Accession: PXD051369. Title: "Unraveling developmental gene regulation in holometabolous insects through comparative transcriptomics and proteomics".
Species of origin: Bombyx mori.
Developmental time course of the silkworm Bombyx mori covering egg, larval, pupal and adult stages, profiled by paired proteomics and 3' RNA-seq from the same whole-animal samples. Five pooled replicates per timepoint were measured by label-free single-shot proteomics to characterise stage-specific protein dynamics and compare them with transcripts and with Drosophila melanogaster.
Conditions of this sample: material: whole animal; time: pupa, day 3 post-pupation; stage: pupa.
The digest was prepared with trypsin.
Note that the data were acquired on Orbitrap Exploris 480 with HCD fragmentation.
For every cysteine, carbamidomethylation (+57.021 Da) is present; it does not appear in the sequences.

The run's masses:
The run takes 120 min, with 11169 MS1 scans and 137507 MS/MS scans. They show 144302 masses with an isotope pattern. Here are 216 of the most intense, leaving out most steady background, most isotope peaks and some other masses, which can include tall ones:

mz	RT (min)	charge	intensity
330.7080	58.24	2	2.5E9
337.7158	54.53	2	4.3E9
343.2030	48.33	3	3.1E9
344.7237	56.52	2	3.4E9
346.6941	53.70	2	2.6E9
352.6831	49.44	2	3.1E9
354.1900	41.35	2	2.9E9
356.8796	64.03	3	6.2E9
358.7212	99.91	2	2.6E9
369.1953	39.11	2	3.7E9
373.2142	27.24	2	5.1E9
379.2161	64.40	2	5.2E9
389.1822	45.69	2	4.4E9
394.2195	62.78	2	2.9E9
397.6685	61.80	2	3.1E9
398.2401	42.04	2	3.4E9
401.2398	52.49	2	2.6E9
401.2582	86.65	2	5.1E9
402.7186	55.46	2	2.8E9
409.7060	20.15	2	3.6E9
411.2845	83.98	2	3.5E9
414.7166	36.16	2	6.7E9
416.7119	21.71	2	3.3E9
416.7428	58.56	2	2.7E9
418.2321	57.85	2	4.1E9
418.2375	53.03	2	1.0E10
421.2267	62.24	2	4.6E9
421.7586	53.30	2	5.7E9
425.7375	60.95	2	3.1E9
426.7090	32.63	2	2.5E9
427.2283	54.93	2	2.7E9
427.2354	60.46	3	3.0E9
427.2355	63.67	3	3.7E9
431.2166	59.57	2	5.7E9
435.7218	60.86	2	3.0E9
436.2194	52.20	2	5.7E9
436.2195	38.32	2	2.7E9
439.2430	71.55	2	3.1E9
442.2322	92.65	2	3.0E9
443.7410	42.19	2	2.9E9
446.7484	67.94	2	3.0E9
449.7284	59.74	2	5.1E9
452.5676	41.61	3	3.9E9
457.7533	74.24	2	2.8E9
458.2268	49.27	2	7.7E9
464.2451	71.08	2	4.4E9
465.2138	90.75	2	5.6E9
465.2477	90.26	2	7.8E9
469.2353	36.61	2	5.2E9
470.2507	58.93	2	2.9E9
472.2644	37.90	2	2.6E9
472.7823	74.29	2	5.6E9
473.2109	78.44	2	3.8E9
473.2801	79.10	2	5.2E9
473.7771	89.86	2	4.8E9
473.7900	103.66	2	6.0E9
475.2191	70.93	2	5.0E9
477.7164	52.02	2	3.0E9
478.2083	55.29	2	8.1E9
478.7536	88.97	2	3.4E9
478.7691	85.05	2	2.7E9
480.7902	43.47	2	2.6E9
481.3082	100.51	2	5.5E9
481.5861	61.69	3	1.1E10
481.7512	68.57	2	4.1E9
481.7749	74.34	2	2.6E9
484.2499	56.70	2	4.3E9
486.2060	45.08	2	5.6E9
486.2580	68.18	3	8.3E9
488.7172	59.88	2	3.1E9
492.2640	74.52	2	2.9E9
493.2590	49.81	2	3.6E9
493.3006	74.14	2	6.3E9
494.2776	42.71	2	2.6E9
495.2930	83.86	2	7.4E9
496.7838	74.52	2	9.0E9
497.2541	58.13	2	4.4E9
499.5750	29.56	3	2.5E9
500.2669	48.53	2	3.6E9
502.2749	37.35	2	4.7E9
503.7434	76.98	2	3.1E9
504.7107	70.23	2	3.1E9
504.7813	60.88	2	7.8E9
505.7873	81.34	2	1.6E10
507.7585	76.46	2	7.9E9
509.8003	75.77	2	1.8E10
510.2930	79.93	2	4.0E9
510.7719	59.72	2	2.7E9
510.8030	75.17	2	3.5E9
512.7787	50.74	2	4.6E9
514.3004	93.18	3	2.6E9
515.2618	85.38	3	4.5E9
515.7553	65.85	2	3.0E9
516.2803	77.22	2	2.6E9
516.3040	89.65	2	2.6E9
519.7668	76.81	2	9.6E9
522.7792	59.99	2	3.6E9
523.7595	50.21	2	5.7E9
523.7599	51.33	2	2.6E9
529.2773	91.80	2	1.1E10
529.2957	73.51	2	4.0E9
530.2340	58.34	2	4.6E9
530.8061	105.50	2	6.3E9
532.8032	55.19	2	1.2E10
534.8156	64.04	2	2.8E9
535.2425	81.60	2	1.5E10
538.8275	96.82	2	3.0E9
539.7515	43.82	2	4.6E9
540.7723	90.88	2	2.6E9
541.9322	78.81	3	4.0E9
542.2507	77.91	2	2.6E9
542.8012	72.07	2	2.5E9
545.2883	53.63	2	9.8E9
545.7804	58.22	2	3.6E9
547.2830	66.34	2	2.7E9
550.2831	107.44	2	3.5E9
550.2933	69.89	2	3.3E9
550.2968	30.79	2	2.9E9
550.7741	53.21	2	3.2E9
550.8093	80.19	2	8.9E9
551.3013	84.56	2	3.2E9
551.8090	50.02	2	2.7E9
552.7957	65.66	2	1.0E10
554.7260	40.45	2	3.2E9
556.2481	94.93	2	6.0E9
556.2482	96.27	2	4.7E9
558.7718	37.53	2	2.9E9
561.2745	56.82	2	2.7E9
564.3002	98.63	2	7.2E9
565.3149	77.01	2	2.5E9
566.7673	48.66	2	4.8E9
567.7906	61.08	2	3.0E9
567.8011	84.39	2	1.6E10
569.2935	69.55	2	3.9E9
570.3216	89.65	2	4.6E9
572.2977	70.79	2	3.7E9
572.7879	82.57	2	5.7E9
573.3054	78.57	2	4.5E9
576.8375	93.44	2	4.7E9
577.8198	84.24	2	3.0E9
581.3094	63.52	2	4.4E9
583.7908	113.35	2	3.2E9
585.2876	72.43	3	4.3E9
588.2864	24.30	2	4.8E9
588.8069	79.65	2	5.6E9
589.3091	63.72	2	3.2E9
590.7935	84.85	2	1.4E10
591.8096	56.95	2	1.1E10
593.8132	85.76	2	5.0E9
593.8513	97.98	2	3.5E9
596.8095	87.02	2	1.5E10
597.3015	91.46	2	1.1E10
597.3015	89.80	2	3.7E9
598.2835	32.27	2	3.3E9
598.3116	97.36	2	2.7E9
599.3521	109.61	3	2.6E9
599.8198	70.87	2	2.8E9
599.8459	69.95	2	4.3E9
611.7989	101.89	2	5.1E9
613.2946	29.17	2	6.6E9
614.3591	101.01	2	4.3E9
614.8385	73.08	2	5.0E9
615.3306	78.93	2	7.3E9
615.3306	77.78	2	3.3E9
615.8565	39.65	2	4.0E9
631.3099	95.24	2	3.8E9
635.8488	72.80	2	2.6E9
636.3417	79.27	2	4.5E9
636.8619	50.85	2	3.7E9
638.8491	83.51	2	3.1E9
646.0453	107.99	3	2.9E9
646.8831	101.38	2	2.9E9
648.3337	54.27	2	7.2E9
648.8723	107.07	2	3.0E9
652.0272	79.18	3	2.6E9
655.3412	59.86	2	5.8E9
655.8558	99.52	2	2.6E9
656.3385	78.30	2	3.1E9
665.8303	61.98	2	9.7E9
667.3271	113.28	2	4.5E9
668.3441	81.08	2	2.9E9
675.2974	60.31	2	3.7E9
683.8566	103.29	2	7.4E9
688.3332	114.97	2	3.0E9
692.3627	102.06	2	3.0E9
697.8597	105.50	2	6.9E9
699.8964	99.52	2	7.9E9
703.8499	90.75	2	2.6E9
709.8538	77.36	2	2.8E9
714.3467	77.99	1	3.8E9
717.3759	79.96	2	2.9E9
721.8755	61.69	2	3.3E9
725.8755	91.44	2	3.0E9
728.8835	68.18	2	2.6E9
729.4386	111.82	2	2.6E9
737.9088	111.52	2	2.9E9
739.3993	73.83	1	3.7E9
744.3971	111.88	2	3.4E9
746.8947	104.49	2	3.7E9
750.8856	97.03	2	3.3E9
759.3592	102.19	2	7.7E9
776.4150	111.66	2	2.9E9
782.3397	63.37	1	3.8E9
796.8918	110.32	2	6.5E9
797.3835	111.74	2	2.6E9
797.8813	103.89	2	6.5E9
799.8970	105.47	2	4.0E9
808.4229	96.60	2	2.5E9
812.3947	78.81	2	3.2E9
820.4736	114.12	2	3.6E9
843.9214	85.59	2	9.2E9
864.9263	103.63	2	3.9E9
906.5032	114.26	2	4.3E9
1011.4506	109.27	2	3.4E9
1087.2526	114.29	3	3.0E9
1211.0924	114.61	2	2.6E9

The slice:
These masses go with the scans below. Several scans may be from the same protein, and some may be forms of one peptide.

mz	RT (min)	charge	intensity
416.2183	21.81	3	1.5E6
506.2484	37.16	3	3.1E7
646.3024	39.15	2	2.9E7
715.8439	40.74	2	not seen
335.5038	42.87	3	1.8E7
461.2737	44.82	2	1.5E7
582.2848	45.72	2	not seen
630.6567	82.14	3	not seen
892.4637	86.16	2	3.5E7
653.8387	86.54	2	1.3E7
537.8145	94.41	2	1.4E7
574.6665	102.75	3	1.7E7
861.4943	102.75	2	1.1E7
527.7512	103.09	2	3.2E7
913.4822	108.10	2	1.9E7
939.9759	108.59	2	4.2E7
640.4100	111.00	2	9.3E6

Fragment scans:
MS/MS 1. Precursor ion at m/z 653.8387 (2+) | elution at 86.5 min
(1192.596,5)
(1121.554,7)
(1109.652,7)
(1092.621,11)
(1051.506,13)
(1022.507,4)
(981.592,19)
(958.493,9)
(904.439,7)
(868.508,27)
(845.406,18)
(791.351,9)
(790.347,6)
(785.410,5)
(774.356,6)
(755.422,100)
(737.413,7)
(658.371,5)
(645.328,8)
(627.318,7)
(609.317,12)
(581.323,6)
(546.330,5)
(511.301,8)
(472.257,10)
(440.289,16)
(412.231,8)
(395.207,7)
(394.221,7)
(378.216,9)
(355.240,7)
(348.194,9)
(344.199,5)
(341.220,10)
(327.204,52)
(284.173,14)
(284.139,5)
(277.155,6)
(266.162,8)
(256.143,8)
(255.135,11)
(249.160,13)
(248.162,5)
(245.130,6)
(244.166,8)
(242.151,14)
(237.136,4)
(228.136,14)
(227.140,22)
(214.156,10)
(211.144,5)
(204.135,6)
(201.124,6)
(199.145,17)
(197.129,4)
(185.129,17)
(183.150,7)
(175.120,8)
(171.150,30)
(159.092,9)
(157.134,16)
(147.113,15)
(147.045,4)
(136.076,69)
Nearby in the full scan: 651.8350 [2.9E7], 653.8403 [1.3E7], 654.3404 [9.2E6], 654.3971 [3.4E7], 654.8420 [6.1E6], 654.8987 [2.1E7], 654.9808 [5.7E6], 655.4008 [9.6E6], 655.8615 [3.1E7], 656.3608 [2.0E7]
Leading candidate: IAYLAESYFTK with an M+1 precursor [0.90]
Annotation: 147.113: y1, 248.162: y2, 645.328: y5, 845.406: y7, 958.493: y8, 1121.554: y9, 1192.596: y10, 185.129: b2, 348.194: b3, 627.318: y5-H2O, 157.134: a2, 136.076: imm. Y

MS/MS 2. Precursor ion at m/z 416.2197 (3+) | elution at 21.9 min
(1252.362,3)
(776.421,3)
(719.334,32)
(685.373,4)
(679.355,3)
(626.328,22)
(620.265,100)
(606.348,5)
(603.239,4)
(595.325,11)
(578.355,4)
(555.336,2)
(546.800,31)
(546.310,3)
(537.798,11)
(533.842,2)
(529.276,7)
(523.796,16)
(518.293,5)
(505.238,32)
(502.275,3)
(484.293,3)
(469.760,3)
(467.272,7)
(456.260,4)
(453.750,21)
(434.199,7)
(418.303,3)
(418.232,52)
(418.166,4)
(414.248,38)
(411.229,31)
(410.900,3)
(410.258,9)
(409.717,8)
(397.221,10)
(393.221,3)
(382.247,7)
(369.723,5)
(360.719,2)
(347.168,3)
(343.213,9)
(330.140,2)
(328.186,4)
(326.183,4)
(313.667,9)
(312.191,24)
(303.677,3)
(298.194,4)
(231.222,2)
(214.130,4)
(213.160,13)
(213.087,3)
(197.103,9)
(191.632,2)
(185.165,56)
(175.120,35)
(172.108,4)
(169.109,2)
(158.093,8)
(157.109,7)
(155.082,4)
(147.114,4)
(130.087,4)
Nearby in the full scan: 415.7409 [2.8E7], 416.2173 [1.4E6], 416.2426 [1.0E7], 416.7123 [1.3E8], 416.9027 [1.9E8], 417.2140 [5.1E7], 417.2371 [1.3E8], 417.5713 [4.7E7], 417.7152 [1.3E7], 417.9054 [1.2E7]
Leading candidate: unassigned
A peptide near this m/z would explain some peaks: IVDASGDR (2+, m/z 416.71): 175.120: y1, 213.160: b2, 328.186: b3, 347.168: y3, 434.199: y4, 505.238: y5, 620.265: y6, 719.334: y7

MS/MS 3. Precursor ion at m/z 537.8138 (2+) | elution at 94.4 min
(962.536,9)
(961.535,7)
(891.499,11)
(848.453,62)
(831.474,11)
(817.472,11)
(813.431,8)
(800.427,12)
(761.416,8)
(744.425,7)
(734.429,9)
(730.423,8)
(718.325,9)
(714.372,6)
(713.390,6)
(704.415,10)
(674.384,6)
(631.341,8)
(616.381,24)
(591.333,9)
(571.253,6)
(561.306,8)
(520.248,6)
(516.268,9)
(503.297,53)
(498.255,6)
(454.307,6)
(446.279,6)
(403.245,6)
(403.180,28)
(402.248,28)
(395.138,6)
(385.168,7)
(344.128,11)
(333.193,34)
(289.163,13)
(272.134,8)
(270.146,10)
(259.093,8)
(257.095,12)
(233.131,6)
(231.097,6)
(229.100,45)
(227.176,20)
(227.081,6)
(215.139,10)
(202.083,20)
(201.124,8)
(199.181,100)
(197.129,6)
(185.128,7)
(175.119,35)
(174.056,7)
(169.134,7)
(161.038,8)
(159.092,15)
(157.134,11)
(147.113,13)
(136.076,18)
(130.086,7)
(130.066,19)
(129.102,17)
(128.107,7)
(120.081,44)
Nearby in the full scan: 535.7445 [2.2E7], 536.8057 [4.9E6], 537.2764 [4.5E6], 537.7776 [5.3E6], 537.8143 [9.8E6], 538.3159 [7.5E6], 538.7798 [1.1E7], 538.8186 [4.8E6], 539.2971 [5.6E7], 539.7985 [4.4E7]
Leading candidate: LISSIDIWK [0.99]
Annotation: 147.113: y1, 333.193: y2, 446.279: y3, 561.306: y4, 674.384: y5, 761.416: y6, 848.453: y7, 961.535: y8, 227.176: b2, 129.102: y1-H2O, 130.086: y1-NH3, 199.181: a2, 159.092: imm. W, 962.536: y8+i

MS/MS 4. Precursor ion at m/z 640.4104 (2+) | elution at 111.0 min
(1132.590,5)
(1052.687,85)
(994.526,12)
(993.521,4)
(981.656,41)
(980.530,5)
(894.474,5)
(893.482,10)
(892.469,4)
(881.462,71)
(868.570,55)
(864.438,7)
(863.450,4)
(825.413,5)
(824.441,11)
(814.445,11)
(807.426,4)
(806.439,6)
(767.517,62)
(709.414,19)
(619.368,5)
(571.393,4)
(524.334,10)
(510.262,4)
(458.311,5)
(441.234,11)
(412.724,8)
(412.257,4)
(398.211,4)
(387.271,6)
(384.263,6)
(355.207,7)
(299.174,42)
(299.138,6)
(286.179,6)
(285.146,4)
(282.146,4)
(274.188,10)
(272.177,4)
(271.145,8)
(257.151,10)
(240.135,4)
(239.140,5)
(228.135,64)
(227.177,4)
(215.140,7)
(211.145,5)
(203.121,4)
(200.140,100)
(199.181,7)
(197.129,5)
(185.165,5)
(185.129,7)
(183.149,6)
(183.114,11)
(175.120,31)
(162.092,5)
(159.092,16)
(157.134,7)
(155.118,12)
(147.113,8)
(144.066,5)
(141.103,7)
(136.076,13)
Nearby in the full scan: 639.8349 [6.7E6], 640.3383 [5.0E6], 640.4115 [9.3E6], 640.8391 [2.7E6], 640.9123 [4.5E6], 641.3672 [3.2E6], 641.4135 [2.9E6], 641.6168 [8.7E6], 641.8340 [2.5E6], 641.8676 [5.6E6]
Leading candidate: NIAITPVIGLLR [0.99]
Annotation: 175.120: y1, 458.311: y4, 571.393: y5, 767.517: y7, 384.263: y7^2, 868.570: y8, 981.656: y9, 1052.687: y10, 228.135: b2, 299.174: b3, 412.257: b4, 282.146: b3-NH3, 200.140: a2, 157.134: internal IA-CO, 185.129: internal IA, 197.129: internal PV, 199.181: internal LL-CO, 215.140: internal IT, 227.177: internal LL, 286.179: internal AIT

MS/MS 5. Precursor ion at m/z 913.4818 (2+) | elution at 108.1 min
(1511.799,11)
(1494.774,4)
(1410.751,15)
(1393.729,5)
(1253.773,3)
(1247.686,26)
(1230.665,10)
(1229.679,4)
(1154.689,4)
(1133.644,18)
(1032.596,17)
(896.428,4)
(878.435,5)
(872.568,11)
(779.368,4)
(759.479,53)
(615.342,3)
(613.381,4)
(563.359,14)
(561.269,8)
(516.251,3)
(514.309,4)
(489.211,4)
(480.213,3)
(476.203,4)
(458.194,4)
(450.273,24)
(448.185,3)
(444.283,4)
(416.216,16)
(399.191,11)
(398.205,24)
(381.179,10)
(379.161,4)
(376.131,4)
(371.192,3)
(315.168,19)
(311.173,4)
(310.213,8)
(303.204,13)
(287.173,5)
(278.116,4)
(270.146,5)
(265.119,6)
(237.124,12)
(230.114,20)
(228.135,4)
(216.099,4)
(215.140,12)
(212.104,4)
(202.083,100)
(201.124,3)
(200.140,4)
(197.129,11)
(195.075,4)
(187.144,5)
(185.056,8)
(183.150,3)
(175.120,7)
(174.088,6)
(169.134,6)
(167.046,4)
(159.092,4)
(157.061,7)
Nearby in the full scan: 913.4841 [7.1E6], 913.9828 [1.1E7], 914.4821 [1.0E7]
Leading candidate: SNITYNTCLPVIFGVK [0.99]
Annotation: 303.204: y3, 450.273: y4, 563.359: y5, 759.479: y7, 872.568: y8, 1032.596: y9, 1133.644: y10, 1247.686: y11, 1410.751: y12, 1511.799: y13, 202.083: b2, 315.168: b3, 416.216: b4, 1229.679: y11-H2O, 1230.665: y11-NH3, 615.342: y11-H2O^2, 1393.729: y12-NH3, 1494.774: y13-NH3, 185.056: b2-NH3, 398.205: b4-H2O, 399.191: b4-NH3, 561.269: b5-H2O, 174.088: a2, 287.173: a3, 169.134: internal PV-CO, 187.144: internal IT-CO, 197.129: internal PV, 200.140: internal NI-CO, 215.140: internal IT, 216.099: internal NT, 228.135: internal NI, 237.124: internal TY-CO, 265.119: internal TY, 278.116: internal YN, 310.213: internal LPV, 376.131: internal NTC, 379.161: internal TYN, 480.213: internal TYNT, 489.211: internal NTCL

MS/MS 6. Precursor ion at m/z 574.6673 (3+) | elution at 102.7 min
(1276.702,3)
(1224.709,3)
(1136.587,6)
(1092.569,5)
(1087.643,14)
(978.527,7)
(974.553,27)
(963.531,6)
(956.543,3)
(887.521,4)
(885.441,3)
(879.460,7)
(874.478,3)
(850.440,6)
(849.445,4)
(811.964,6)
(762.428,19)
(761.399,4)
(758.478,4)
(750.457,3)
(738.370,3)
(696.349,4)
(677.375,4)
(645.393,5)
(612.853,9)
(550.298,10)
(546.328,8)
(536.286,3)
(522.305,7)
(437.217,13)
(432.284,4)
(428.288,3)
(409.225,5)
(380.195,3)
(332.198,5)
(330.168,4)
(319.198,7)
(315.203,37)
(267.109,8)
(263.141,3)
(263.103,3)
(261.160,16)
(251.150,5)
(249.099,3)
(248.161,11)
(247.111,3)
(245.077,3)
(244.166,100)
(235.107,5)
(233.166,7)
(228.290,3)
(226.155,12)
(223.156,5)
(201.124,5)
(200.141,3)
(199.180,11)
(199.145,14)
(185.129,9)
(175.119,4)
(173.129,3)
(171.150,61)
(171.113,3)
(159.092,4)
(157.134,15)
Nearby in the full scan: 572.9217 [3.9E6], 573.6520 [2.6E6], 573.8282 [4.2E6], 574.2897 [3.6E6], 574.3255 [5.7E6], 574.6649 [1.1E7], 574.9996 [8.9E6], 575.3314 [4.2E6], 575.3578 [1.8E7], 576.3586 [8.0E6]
Leading candidate: VVGIEHISELVNLATK [0.99]
Annotation: 248.161: y2, 319.198: y3, 432.284: y4, 546.328: y5, 645.393: y6, 758.478: y7, 887.521: y8, 974.553: y9, 1087.643: y10, 1224.709: y11, 612.853: y11^2, 677.375: y12^2, 762.428: y14^2, 811.964: y15^2, 199.145: b2, 956.543: y9-H2O, 171.150: a2, 330.168: internal ISE, 380.195: internal IEH, 437.217: internal GIEH

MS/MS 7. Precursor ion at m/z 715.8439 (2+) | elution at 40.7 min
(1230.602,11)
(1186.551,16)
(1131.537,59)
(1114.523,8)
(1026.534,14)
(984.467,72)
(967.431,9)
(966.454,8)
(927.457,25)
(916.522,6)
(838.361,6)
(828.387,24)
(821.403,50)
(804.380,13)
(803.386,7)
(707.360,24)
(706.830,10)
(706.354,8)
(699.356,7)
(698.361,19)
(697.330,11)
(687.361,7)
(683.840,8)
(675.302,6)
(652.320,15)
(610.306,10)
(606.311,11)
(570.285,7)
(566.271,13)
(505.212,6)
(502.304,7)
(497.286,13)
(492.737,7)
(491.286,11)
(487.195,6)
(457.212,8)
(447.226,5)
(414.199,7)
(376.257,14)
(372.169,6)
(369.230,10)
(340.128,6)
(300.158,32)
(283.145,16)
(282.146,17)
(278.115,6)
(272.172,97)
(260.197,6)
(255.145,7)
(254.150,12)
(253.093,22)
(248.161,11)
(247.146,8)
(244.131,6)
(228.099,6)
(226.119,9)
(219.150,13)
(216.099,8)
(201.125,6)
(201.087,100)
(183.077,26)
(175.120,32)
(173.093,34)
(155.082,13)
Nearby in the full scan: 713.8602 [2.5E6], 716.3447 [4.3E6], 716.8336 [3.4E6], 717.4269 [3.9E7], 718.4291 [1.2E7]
Leading candidate: EAVFYNTDDKTK [0.99]
Annotation: 248.161: y2, 376.257: y3, 491.286: y4, 606.311: y5, 707.360: y6, 821.403: y7, 984.467: y8, 492.737: y8^2, 1131.537: y9, 566.271: y9^2, 1230.602: y10, 201.087: b2, 300.158: b3, 447.226: b4, 803.386: y7-H2O, 804.380: y7-NH3, 966.454: y8-H2O, 967.431: y8-NH3, 183.077: b2-H2O, 282.146: b3-H2O, 173.093: a2, 216.099: internal NT, 219.150: internal VF-CO, 244.131: internal DK, 247.146: internal VF, 278.115: internal YN

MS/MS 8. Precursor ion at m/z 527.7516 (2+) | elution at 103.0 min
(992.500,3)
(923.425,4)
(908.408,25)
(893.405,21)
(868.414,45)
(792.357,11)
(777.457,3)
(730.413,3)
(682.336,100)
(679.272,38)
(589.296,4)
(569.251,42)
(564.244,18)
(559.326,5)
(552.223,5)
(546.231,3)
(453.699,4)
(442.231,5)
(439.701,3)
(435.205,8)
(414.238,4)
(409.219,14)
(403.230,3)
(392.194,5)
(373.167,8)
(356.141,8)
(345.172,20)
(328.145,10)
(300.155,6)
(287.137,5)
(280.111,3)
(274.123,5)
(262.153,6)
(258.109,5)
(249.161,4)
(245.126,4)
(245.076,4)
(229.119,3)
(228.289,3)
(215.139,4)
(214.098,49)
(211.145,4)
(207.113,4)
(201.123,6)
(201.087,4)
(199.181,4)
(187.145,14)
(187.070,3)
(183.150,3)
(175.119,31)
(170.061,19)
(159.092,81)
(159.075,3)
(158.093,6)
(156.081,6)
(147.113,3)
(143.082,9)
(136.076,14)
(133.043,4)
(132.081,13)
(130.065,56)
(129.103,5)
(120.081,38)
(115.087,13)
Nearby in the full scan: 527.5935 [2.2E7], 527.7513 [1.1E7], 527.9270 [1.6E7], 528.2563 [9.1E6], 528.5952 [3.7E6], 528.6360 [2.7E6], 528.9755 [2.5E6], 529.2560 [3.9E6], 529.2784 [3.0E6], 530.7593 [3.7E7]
Leading candidate: WWLCFSR [0.99]
Annotation: 175.119: y1, 262.153: y2, 409.219: y3, 569.251: y4, 682.336: y5, 868.414: y6, 373.167: b2, 158.093: y1-NH3, 245.126: y2-NH3, 392.194: y3-NH3, 552.223: y4-NH3, 345.172: a2, 274.123: internal LC, 120.081: imm. F, 133.043: imm. C(cam), 159.092: imm. W
Likely also present: AAEGLFVTIDEMER (3+, m/z 527.59): 143.082: b2, 435.205: y3, 442.231: b5, 564.244: y4, 589.296: b6, 679.272: y5, 792.357: y6, 893.405: y7

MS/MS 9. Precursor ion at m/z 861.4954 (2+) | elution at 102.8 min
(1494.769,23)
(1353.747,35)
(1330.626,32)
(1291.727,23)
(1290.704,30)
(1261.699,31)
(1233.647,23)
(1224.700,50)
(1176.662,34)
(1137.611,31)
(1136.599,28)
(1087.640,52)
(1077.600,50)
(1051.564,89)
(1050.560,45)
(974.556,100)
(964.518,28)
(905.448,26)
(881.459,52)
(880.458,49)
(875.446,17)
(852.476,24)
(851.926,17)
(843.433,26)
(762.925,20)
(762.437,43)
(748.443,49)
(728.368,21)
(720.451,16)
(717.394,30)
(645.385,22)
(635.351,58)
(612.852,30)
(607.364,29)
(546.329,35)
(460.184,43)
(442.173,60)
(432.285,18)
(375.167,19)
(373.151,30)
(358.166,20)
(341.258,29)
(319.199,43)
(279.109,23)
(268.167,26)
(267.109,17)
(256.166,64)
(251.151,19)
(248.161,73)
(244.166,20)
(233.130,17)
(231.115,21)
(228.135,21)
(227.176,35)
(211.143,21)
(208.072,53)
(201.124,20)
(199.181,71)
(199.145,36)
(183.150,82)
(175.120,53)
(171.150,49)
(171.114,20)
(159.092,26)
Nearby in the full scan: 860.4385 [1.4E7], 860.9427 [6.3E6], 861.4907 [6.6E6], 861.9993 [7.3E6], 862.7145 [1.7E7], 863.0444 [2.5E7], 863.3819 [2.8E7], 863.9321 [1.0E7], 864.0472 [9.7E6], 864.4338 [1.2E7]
Same neutral mass as scan 6, in a different charge state and at about the same time. The peaks in common include scan 6's y4, y5, y6, y9, y10, y11, y11^2 and y14^2.
Leading candidate: VVGIEHISELVNLATK [0.99]
Annotation: 248.161: y2, 319.199: y3, 432.285: y4, 546.329: y5, 645.385: y6, 974.556: y9, 1087.640: y10, 1224.700: y11, 612.852: y11^2, 1353.747: y12, 762.437: y14^2, 199.145: b2, 256.166: b3, 635.351: b6, 748.443: b7, 964.518: b9, 1077.600: b10, 1176.662: b11, 1290.704: b12, 171.150: a2, 852.476: precursor-H2O^2, 171.114: internal GI, 201.124: internal IS, 228.135: internal NL, 251.151: internal HI, 267.109: internal EH

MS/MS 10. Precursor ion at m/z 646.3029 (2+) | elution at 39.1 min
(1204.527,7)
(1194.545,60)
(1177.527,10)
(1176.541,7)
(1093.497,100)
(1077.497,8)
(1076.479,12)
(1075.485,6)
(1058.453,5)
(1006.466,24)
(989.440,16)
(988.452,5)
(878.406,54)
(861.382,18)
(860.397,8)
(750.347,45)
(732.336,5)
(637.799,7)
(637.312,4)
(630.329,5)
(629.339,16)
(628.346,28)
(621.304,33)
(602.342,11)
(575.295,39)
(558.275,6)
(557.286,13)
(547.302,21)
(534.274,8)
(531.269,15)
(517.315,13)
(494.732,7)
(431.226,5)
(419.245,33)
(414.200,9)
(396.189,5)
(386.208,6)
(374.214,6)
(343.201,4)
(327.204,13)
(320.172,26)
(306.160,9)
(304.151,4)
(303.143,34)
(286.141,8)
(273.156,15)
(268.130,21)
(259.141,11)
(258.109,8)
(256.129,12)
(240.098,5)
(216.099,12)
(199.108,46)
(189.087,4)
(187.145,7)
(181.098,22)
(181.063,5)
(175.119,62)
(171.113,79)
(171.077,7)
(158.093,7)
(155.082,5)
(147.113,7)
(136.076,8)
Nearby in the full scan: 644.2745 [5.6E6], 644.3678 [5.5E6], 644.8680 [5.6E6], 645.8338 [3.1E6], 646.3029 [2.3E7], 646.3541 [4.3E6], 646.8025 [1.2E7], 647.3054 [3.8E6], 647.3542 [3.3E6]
Leading candidate: PTSQQESDLMR [0.99]
Annotation: 175.119: y1, 306.160: y2, 419.245: y3, 534.274: y4, 621.304: y5, 750.347: y6, 878.406: y7, 1006.466: y8, 1093.497: y9, 1194.545: y10, 199.108: b2, 286.141: b3, 414.200: b4, 158.093: y1-NH3, 732.336: y6-H2O, 860.397: y7-H2O, 861.382: y7-NH3, 988.452: y8-H2O, 989.440: y8-NH3, 494.732: y8-H2O^2, 1075.485: y9-H2O, 1076.479: y9-NH3, 1176.541: y10-H2O, 1177.527: y10-NH3, 181.098: b2-H2O, 268.130: b3-H2O, 396.189: b4-H2O, 171.113: a2, 171.077: internal TS-H2O, 189.087: internal TS, 216.099: internal SQ, 240.098: internal QE-H2O, 258.109: internal QE

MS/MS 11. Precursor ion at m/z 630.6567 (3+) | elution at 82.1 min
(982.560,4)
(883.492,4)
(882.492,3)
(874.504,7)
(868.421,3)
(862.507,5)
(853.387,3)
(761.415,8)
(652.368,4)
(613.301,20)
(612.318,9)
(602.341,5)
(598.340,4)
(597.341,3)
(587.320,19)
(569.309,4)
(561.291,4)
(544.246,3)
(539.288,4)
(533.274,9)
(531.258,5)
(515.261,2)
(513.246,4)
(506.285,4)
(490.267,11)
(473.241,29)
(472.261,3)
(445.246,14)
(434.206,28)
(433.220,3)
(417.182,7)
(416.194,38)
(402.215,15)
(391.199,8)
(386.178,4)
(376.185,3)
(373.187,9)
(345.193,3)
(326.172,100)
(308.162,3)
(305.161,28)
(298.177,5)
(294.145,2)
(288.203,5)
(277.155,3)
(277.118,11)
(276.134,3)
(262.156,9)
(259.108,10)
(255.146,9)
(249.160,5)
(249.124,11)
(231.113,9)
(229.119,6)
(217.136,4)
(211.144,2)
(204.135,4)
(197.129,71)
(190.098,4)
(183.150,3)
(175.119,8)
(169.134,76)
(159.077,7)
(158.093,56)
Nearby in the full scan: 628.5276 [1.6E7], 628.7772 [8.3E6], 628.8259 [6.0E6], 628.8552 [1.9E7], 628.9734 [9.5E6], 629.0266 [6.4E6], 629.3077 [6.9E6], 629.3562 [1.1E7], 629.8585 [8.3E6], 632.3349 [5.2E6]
Leading candidate: LKYDGYGACPLLTAYGK [0.50]
Annotation: 204.135: y2, 539.288: y5, 652.368: y6, 862.507: y8, 868.421: b8

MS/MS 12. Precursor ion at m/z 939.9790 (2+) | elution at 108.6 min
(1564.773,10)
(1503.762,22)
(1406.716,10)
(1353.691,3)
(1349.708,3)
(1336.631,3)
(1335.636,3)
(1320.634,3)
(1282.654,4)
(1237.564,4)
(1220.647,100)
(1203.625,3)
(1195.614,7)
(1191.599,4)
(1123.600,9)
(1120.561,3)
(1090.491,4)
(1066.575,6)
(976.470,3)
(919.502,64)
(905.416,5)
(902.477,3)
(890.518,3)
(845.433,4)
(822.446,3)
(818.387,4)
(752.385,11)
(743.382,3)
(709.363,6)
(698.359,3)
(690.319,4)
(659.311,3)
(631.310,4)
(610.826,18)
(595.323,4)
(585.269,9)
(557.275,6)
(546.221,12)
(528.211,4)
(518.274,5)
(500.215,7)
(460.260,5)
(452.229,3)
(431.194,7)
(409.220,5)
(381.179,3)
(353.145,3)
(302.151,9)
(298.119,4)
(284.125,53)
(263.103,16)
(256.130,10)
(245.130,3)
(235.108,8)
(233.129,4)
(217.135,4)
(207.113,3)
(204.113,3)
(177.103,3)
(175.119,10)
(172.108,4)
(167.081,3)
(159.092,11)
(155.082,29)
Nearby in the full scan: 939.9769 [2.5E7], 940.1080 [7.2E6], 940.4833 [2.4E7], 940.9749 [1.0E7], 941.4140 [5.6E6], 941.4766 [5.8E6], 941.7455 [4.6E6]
Leading candidate: FDIPGEPGFPLNSVYAR [0.99]
Annotation: 175.119: y1, 409.220: y3, 595.323: y5, 709.363: y6, 822.446: y7, 919.502: y8, 460.260: y8^2, 1066.575: y9, 1123.600: y10, 1220.647: y11, 610.826: y11^2, 1406.716: y13, 1503.762: y14, 752.385: y14^2, 263.103: b2, 659.311: b6, 902.477: y8-NH3, 1203.625: y11-NH3, 743.382: y14-H2O^2, 235.108: a2, 631.310: a6, 155.082: internal PG, 217.135: internal FP-CO, 245.130: internal FP, 284.125: internal PGE, 302.151: internal PGF, 381.179: internal PGEP, 431.194: internal EPGF, 585.269: internal PGEPGF

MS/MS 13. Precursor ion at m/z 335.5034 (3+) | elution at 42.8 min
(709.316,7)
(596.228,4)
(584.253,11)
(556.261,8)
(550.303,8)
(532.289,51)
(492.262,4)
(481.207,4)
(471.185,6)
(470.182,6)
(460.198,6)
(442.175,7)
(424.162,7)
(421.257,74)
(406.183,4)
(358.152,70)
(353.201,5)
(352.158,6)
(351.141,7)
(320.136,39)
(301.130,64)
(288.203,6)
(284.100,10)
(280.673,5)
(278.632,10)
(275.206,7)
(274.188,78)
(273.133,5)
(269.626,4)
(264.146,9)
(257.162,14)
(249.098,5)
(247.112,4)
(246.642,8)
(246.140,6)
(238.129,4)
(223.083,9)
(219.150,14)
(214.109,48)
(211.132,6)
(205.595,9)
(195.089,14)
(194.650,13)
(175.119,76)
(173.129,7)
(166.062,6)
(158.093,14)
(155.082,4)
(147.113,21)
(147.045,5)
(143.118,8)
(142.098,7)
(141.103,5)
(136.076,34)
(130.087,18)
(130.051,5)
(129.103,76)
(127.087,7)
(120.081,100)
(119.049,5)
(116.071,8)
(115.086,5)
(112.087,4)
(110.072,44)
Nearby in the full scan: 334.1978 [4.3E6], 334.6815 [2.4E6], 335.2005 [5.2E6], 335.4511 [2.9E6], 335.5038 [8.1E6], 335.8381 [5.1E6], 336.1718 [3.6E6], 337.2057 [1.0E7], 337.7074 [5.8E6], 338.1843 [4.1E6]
Leading candidate: YHGPEFVR [0.99]
Annotation: 175.119: y1, 274.188: y2, 421.257: y3, 211.132: y3^2, 550.303: y4, 301.130: b2, 358.152: b3, 584.253: b5, 158.093: y1-NH3, 257.162: y2-NH3, 532.289: y4-H2O, 273.133: a2, 127.087: internal GP-CO, 155.082: internal GP, 195.089: internal HG, 110.072: imm. H, 112.087: imm. R-NH3, 120.081: imm. F, 136.076: imm. Y

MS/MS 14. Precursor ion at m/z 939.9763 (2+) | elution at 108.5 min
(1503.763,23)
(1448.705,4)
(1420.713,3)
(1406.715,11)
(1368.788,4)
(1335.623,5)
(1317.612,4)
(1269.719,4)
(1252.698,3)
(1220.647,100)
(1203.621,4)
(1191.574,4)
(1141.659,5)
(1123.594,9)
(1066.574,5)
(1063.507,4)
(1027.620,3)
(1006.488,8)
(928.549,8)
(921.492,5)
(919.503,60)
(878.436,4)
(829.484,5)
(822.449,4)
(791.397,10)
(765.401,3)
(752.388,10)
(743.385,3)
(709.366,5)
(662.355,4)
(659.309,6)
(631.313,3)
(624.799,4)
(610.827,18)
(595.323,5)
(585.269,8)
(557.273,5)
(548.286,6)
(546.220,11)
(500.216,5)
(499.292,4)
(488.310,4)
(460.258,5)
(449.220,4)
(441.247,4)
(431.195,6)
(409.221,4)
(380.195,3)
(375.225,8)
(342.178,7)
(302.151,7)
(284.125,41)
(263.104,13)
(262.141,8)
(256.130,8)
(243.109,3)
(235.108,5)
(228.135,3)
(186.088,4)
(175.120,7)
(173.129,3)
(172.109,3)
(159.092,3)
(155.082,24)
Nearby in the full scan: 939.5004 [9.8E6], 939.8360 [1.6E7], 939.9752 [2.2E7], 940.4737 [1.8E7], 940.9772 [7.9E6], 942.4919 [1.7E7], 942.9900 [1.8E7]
Same precursor as scan 12 and at about the same time. The peaks in common include scan 12's y8^2, y9, y10, y11, y11^2, y13, y14 and y14^2.
Leading candidate: FDIPGEPGFPLNSVYAR [0.99]
Annotation: 175.120: y1, 409.221: y3, 595.323: y5, 709.366: y6, 822.449: y7, 919.503: y8, 460.258: y8^2, 1066.574: y9, 1123.594: y10, 1220.647: y11, 610.827: y11^2, 1406.715: y13, 1503.763: y14, 752.388: y14^2, 263.104: b2, 659.309: b6, 1203.621: y11-NH3, 743.385: y14-H2O^2, 235.108: a2, 631.313: a6, 155.082: internal PG, 228.135: internal LN, 284.125: internal PGE, 302.151: internal PGF, 431.195: internal EPGF, 585.269: internal PGEPGF

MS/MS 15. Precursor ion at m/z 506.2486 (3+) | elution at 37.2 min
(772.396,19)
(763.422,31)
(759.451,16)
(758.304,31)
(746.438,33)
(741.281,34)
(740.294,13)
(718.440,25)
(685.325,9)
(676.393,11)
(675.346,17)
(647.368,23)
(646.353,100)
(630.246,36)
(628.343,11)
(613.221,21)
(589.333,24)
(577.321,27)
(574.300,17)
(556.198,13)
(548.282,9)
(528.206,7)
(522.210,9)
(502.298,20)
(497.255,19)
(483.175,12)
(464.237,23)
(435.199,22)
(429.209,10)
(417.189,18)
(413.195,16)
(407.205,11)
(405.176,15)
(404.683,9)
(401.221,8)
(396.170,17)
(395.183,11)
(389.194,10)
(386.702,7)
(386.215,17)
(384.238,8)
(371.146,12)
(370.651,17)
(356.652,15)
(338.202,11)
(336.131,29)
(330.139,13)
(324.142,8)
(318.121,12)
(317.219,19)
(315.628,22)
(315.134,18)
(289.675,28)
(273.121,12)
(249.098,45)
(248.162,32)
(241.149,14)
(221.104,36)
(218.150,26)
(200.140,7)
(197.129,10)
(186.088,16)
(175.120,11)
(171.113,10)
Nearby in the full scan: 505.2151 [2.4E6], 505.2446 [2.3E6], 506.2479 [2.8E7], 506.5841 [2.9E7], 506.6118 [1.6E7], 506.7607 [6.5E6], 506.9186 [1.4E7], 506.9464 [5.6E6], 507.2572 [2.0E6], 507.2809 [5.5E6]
Leading candidate: no confident match

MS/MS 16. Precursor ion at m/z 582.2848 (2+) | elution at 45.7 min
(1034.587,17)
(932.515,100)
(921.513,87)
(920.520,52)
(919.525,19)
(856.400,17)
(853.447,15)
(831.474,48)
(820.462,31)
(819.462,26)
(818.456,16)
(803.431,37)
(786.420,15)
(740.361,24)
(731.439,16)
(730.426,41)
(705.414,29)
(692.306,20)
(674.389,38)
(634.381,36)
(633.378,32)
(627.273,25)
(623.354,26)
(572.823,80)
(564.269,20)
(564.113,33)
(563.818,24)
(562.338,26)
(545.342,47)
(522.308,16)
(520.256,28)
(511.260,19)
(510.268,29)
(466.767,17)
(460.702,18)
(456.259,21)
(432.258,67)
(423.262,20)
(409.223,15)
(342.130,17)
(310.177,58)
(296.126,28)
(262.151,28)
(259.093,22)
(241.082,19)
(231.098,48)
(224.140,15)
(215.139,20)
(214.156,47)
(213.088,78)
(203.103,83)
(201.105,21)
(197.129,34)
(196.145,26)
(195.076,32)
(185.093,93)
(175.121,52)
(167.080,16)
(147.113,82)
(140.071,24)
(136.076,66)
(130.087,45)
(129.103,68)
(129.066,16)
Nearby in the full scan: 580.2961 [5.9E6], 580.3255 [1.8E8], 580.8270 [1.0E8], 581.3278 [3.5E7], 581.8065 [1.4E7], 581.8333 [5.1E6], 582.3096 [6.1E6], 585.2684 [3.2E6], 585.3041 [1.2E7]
Leading candidate: ETEEEIGISR with an M+1 precursor [0.99]
Annotation: 175.121: y1, 262.151: y2, 432.258: y4, 545.342: y5, 674.389: y6, 803.431: y7, 231.098: b2, 213.088: b2-H2O, 342.130: b3-H2O, 203.103: a2

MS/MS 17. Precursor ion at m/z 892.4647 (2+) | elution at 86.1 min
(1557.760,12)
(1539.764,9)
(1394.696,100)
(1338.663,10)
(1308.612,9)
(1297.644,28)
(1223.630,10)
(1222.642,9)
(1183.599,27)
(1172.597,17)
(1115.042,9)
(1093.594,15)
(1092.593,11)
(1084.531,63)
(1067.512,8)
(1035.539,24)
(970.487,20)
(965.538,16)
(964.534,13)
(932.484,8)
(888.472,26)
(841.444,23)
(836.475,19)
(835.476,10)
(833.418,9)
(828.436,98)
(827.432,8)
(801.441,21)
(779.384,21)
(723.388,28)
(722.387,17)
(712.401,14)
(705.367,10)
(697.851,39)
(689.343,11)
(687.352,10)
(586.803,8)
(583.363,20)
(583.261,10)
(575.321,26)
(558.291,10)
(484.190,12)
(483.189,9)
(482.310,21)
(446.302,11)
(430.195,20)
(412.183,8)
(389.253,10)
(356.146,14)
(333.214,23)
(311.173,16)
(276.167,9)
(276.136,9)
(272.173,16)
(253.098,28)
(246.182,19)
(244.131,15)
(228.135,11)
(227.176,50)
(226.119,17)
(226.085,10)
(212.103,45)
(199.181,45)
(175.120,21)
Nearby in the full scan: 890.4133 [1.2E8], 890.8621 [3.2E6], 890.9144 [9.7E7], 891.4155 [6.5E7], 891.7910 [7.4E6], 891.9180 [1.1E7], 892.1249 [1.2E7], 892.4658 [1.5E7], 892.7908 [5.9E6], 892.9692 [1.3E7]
Leading candidate: LLYPNVNEEETPLPR [0.99]
Annotation: 175.120: y1, 272.173: y2, 482.310: y4, 583.363: y5, 712.401: y6, 841.444: y7, 970.487: y8, 1084.531: y9, 1183.599: y10, 1297.644: y11, 1394.696: y12, 697.851: y12^2, 1557.760: y13, 779.384: y13^2, 227.176: b2, 1067.512: y9-NH3, 689.343: y12-NH3^2, 199.181: a2, 212.103: internal PN, 311.173: internal PNV
Likely also present: ADKDKFQVNLDVQHFSPEEISVK (3+, m/z 891.79): 246.182: y2, 333.214: y3, 430.195: b4, 446.302: y4, 558.291: b5, 801.441: y7, 833.418: b7, 888.472: y8, 932.484: b8, 1035.539: y9, 1172.597: y10

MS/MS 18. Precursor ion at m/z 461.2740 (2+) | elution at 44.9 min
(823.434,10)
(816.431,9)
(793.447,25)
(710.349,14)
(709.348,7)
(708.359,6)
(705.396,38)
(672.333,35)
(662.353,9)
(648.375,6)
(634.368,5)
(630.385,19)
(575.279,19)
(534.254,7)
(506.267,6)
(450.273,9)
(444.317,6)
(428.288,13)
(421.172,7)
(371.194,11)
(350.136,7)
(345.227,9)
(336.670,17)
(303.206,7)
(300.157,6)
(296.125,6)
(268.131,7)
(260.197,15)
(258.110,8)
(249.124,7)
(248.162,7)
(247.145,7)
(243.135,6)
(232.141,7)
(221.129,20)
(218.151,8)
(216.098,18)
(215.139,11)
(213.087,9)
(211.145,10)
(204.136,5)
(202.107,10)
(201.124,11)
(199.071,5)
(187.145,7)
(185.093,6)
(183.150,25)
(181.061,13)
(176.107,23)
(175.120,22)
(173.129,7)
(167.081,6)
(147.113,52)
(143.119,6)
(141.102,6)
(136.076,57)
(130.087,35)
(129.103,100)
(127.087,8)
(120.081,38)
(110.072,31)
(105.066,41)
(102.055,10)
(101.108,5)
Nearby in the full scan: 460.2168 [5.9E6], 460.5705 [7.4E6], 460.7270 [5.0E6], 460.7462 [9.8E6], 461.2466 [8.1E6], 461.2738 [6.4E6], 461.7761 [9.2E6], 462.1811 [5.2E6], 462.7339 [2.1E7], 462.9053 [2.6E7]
Leading candidate: KYADALLK [0.85]
Annotation: 147.113: y1, 260.197: y2, 444.317: y4, 630.385: y6, 793.447: y7, 662.353: b6, 129.103: y1-H2O, 130.087: y1-NH3, 101.108: a1, 258.110: internal ADA, 300.157: internal DAL, 350.136: internal YAD, 371.194: internal ADAL, 421.172: internal YADA, 136.076: imm. Y

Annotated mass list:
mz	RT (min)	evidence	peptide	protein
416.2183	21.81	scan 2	unlabelled	-
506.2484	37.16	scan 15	unlabelled	-
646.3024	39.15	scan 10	PTSQQESDLMR	Actin-related protein 2/3 complex subunit 3 (Q0G9Y6)
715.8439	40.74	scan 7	EAVFYNTDDKTK	Sulfide:quinone oxidoreductase, mitochondrial (A0A8R2AUN6)
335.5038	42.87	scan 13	YHGPEFVR	Sulfide:quinone oxidoreductase, mitochondrial (A0A8R2AUN6)
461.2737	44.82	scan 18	KYADALLK	Sulfide:quinone oxidoreductase, mitochondrial (A0A8R2AUN6)
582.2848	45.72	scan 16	ETEEEIGISR with an M+1 precursor	Nudix hydrolase domain-containing protein (A0A8R2R528)
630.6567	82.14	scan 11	LKYDGYGACPLLTAYGK (only a guess)	Sulfide:quinone oxidoreductase, mitochondrial (A0A8R2AUN6), if the peptide is right
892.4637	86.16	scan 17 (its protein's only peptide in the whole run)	LLYPNVNEEETPLPR	Ran-binding protein 10 (A0A8R2R0U7) (rests on one peptide)
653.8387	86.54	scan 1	IAYLAESYFTK with an M+1 precursor	Sulfide:quinone oxidoreductase, mitochondrial (A0A8R2AUN6)
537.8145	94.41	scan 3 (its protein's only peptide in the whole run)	LISSIDIWK	Adenylate cyclase (A0A8R2R2D7) (rests on one peptide)
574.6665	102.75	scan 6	VVGIEHISELVNLATK	Protein-L-isoaspartate O-methyltransferase (Q2F5Q4)
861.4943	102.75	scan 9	VVGIEHISELVNLATK	Protein-L-isoaspartate O-methyltransferase (Q2F5Q4)
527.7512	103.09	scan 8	WWLCFSR	Actin-related protein 2/3 complex subunit 3 (Q0G9Y6)
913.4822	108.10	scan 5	SNITYNTCLPVIFGVK	Sulfide:quinone oxidoreductase, mitochondrial (A0A8R2AUN6)
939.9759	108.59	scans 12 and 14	FDIPGEPGFPLNSVYAR	Actin-related protein 2/3 complex subunit 3 (Q0G9Y6)
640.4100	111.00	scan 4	NIAITPVIGLLR	Nudix hydrolase domain-containing protein (A0A8R2R528)

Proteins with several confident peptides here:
- Scans 1, 5, 7, 13 and 18: 5 peptides of Sulfide:quinone oxidoreductase, mitochondrial (A0A8R2AUN6). These scans cover residues 197-207, 214-237, 261-272 and 425-432 of its 440 residues. Scan 11 may belong here too.
- Scans 4 and 16: 2 peptides of Nudix hydrolase domain-containing protein (A0A8R2R528). These scans cover residues 89-98 and 116-127 of its 218 residues.
- Scans 8, 10, 12 and 14: 3 peptides of Actin-related protein 2/3 complex subunit 3 (751839, Q0G9Y6). These scans cover residues 103-130 and 159-165 of its 178 residues.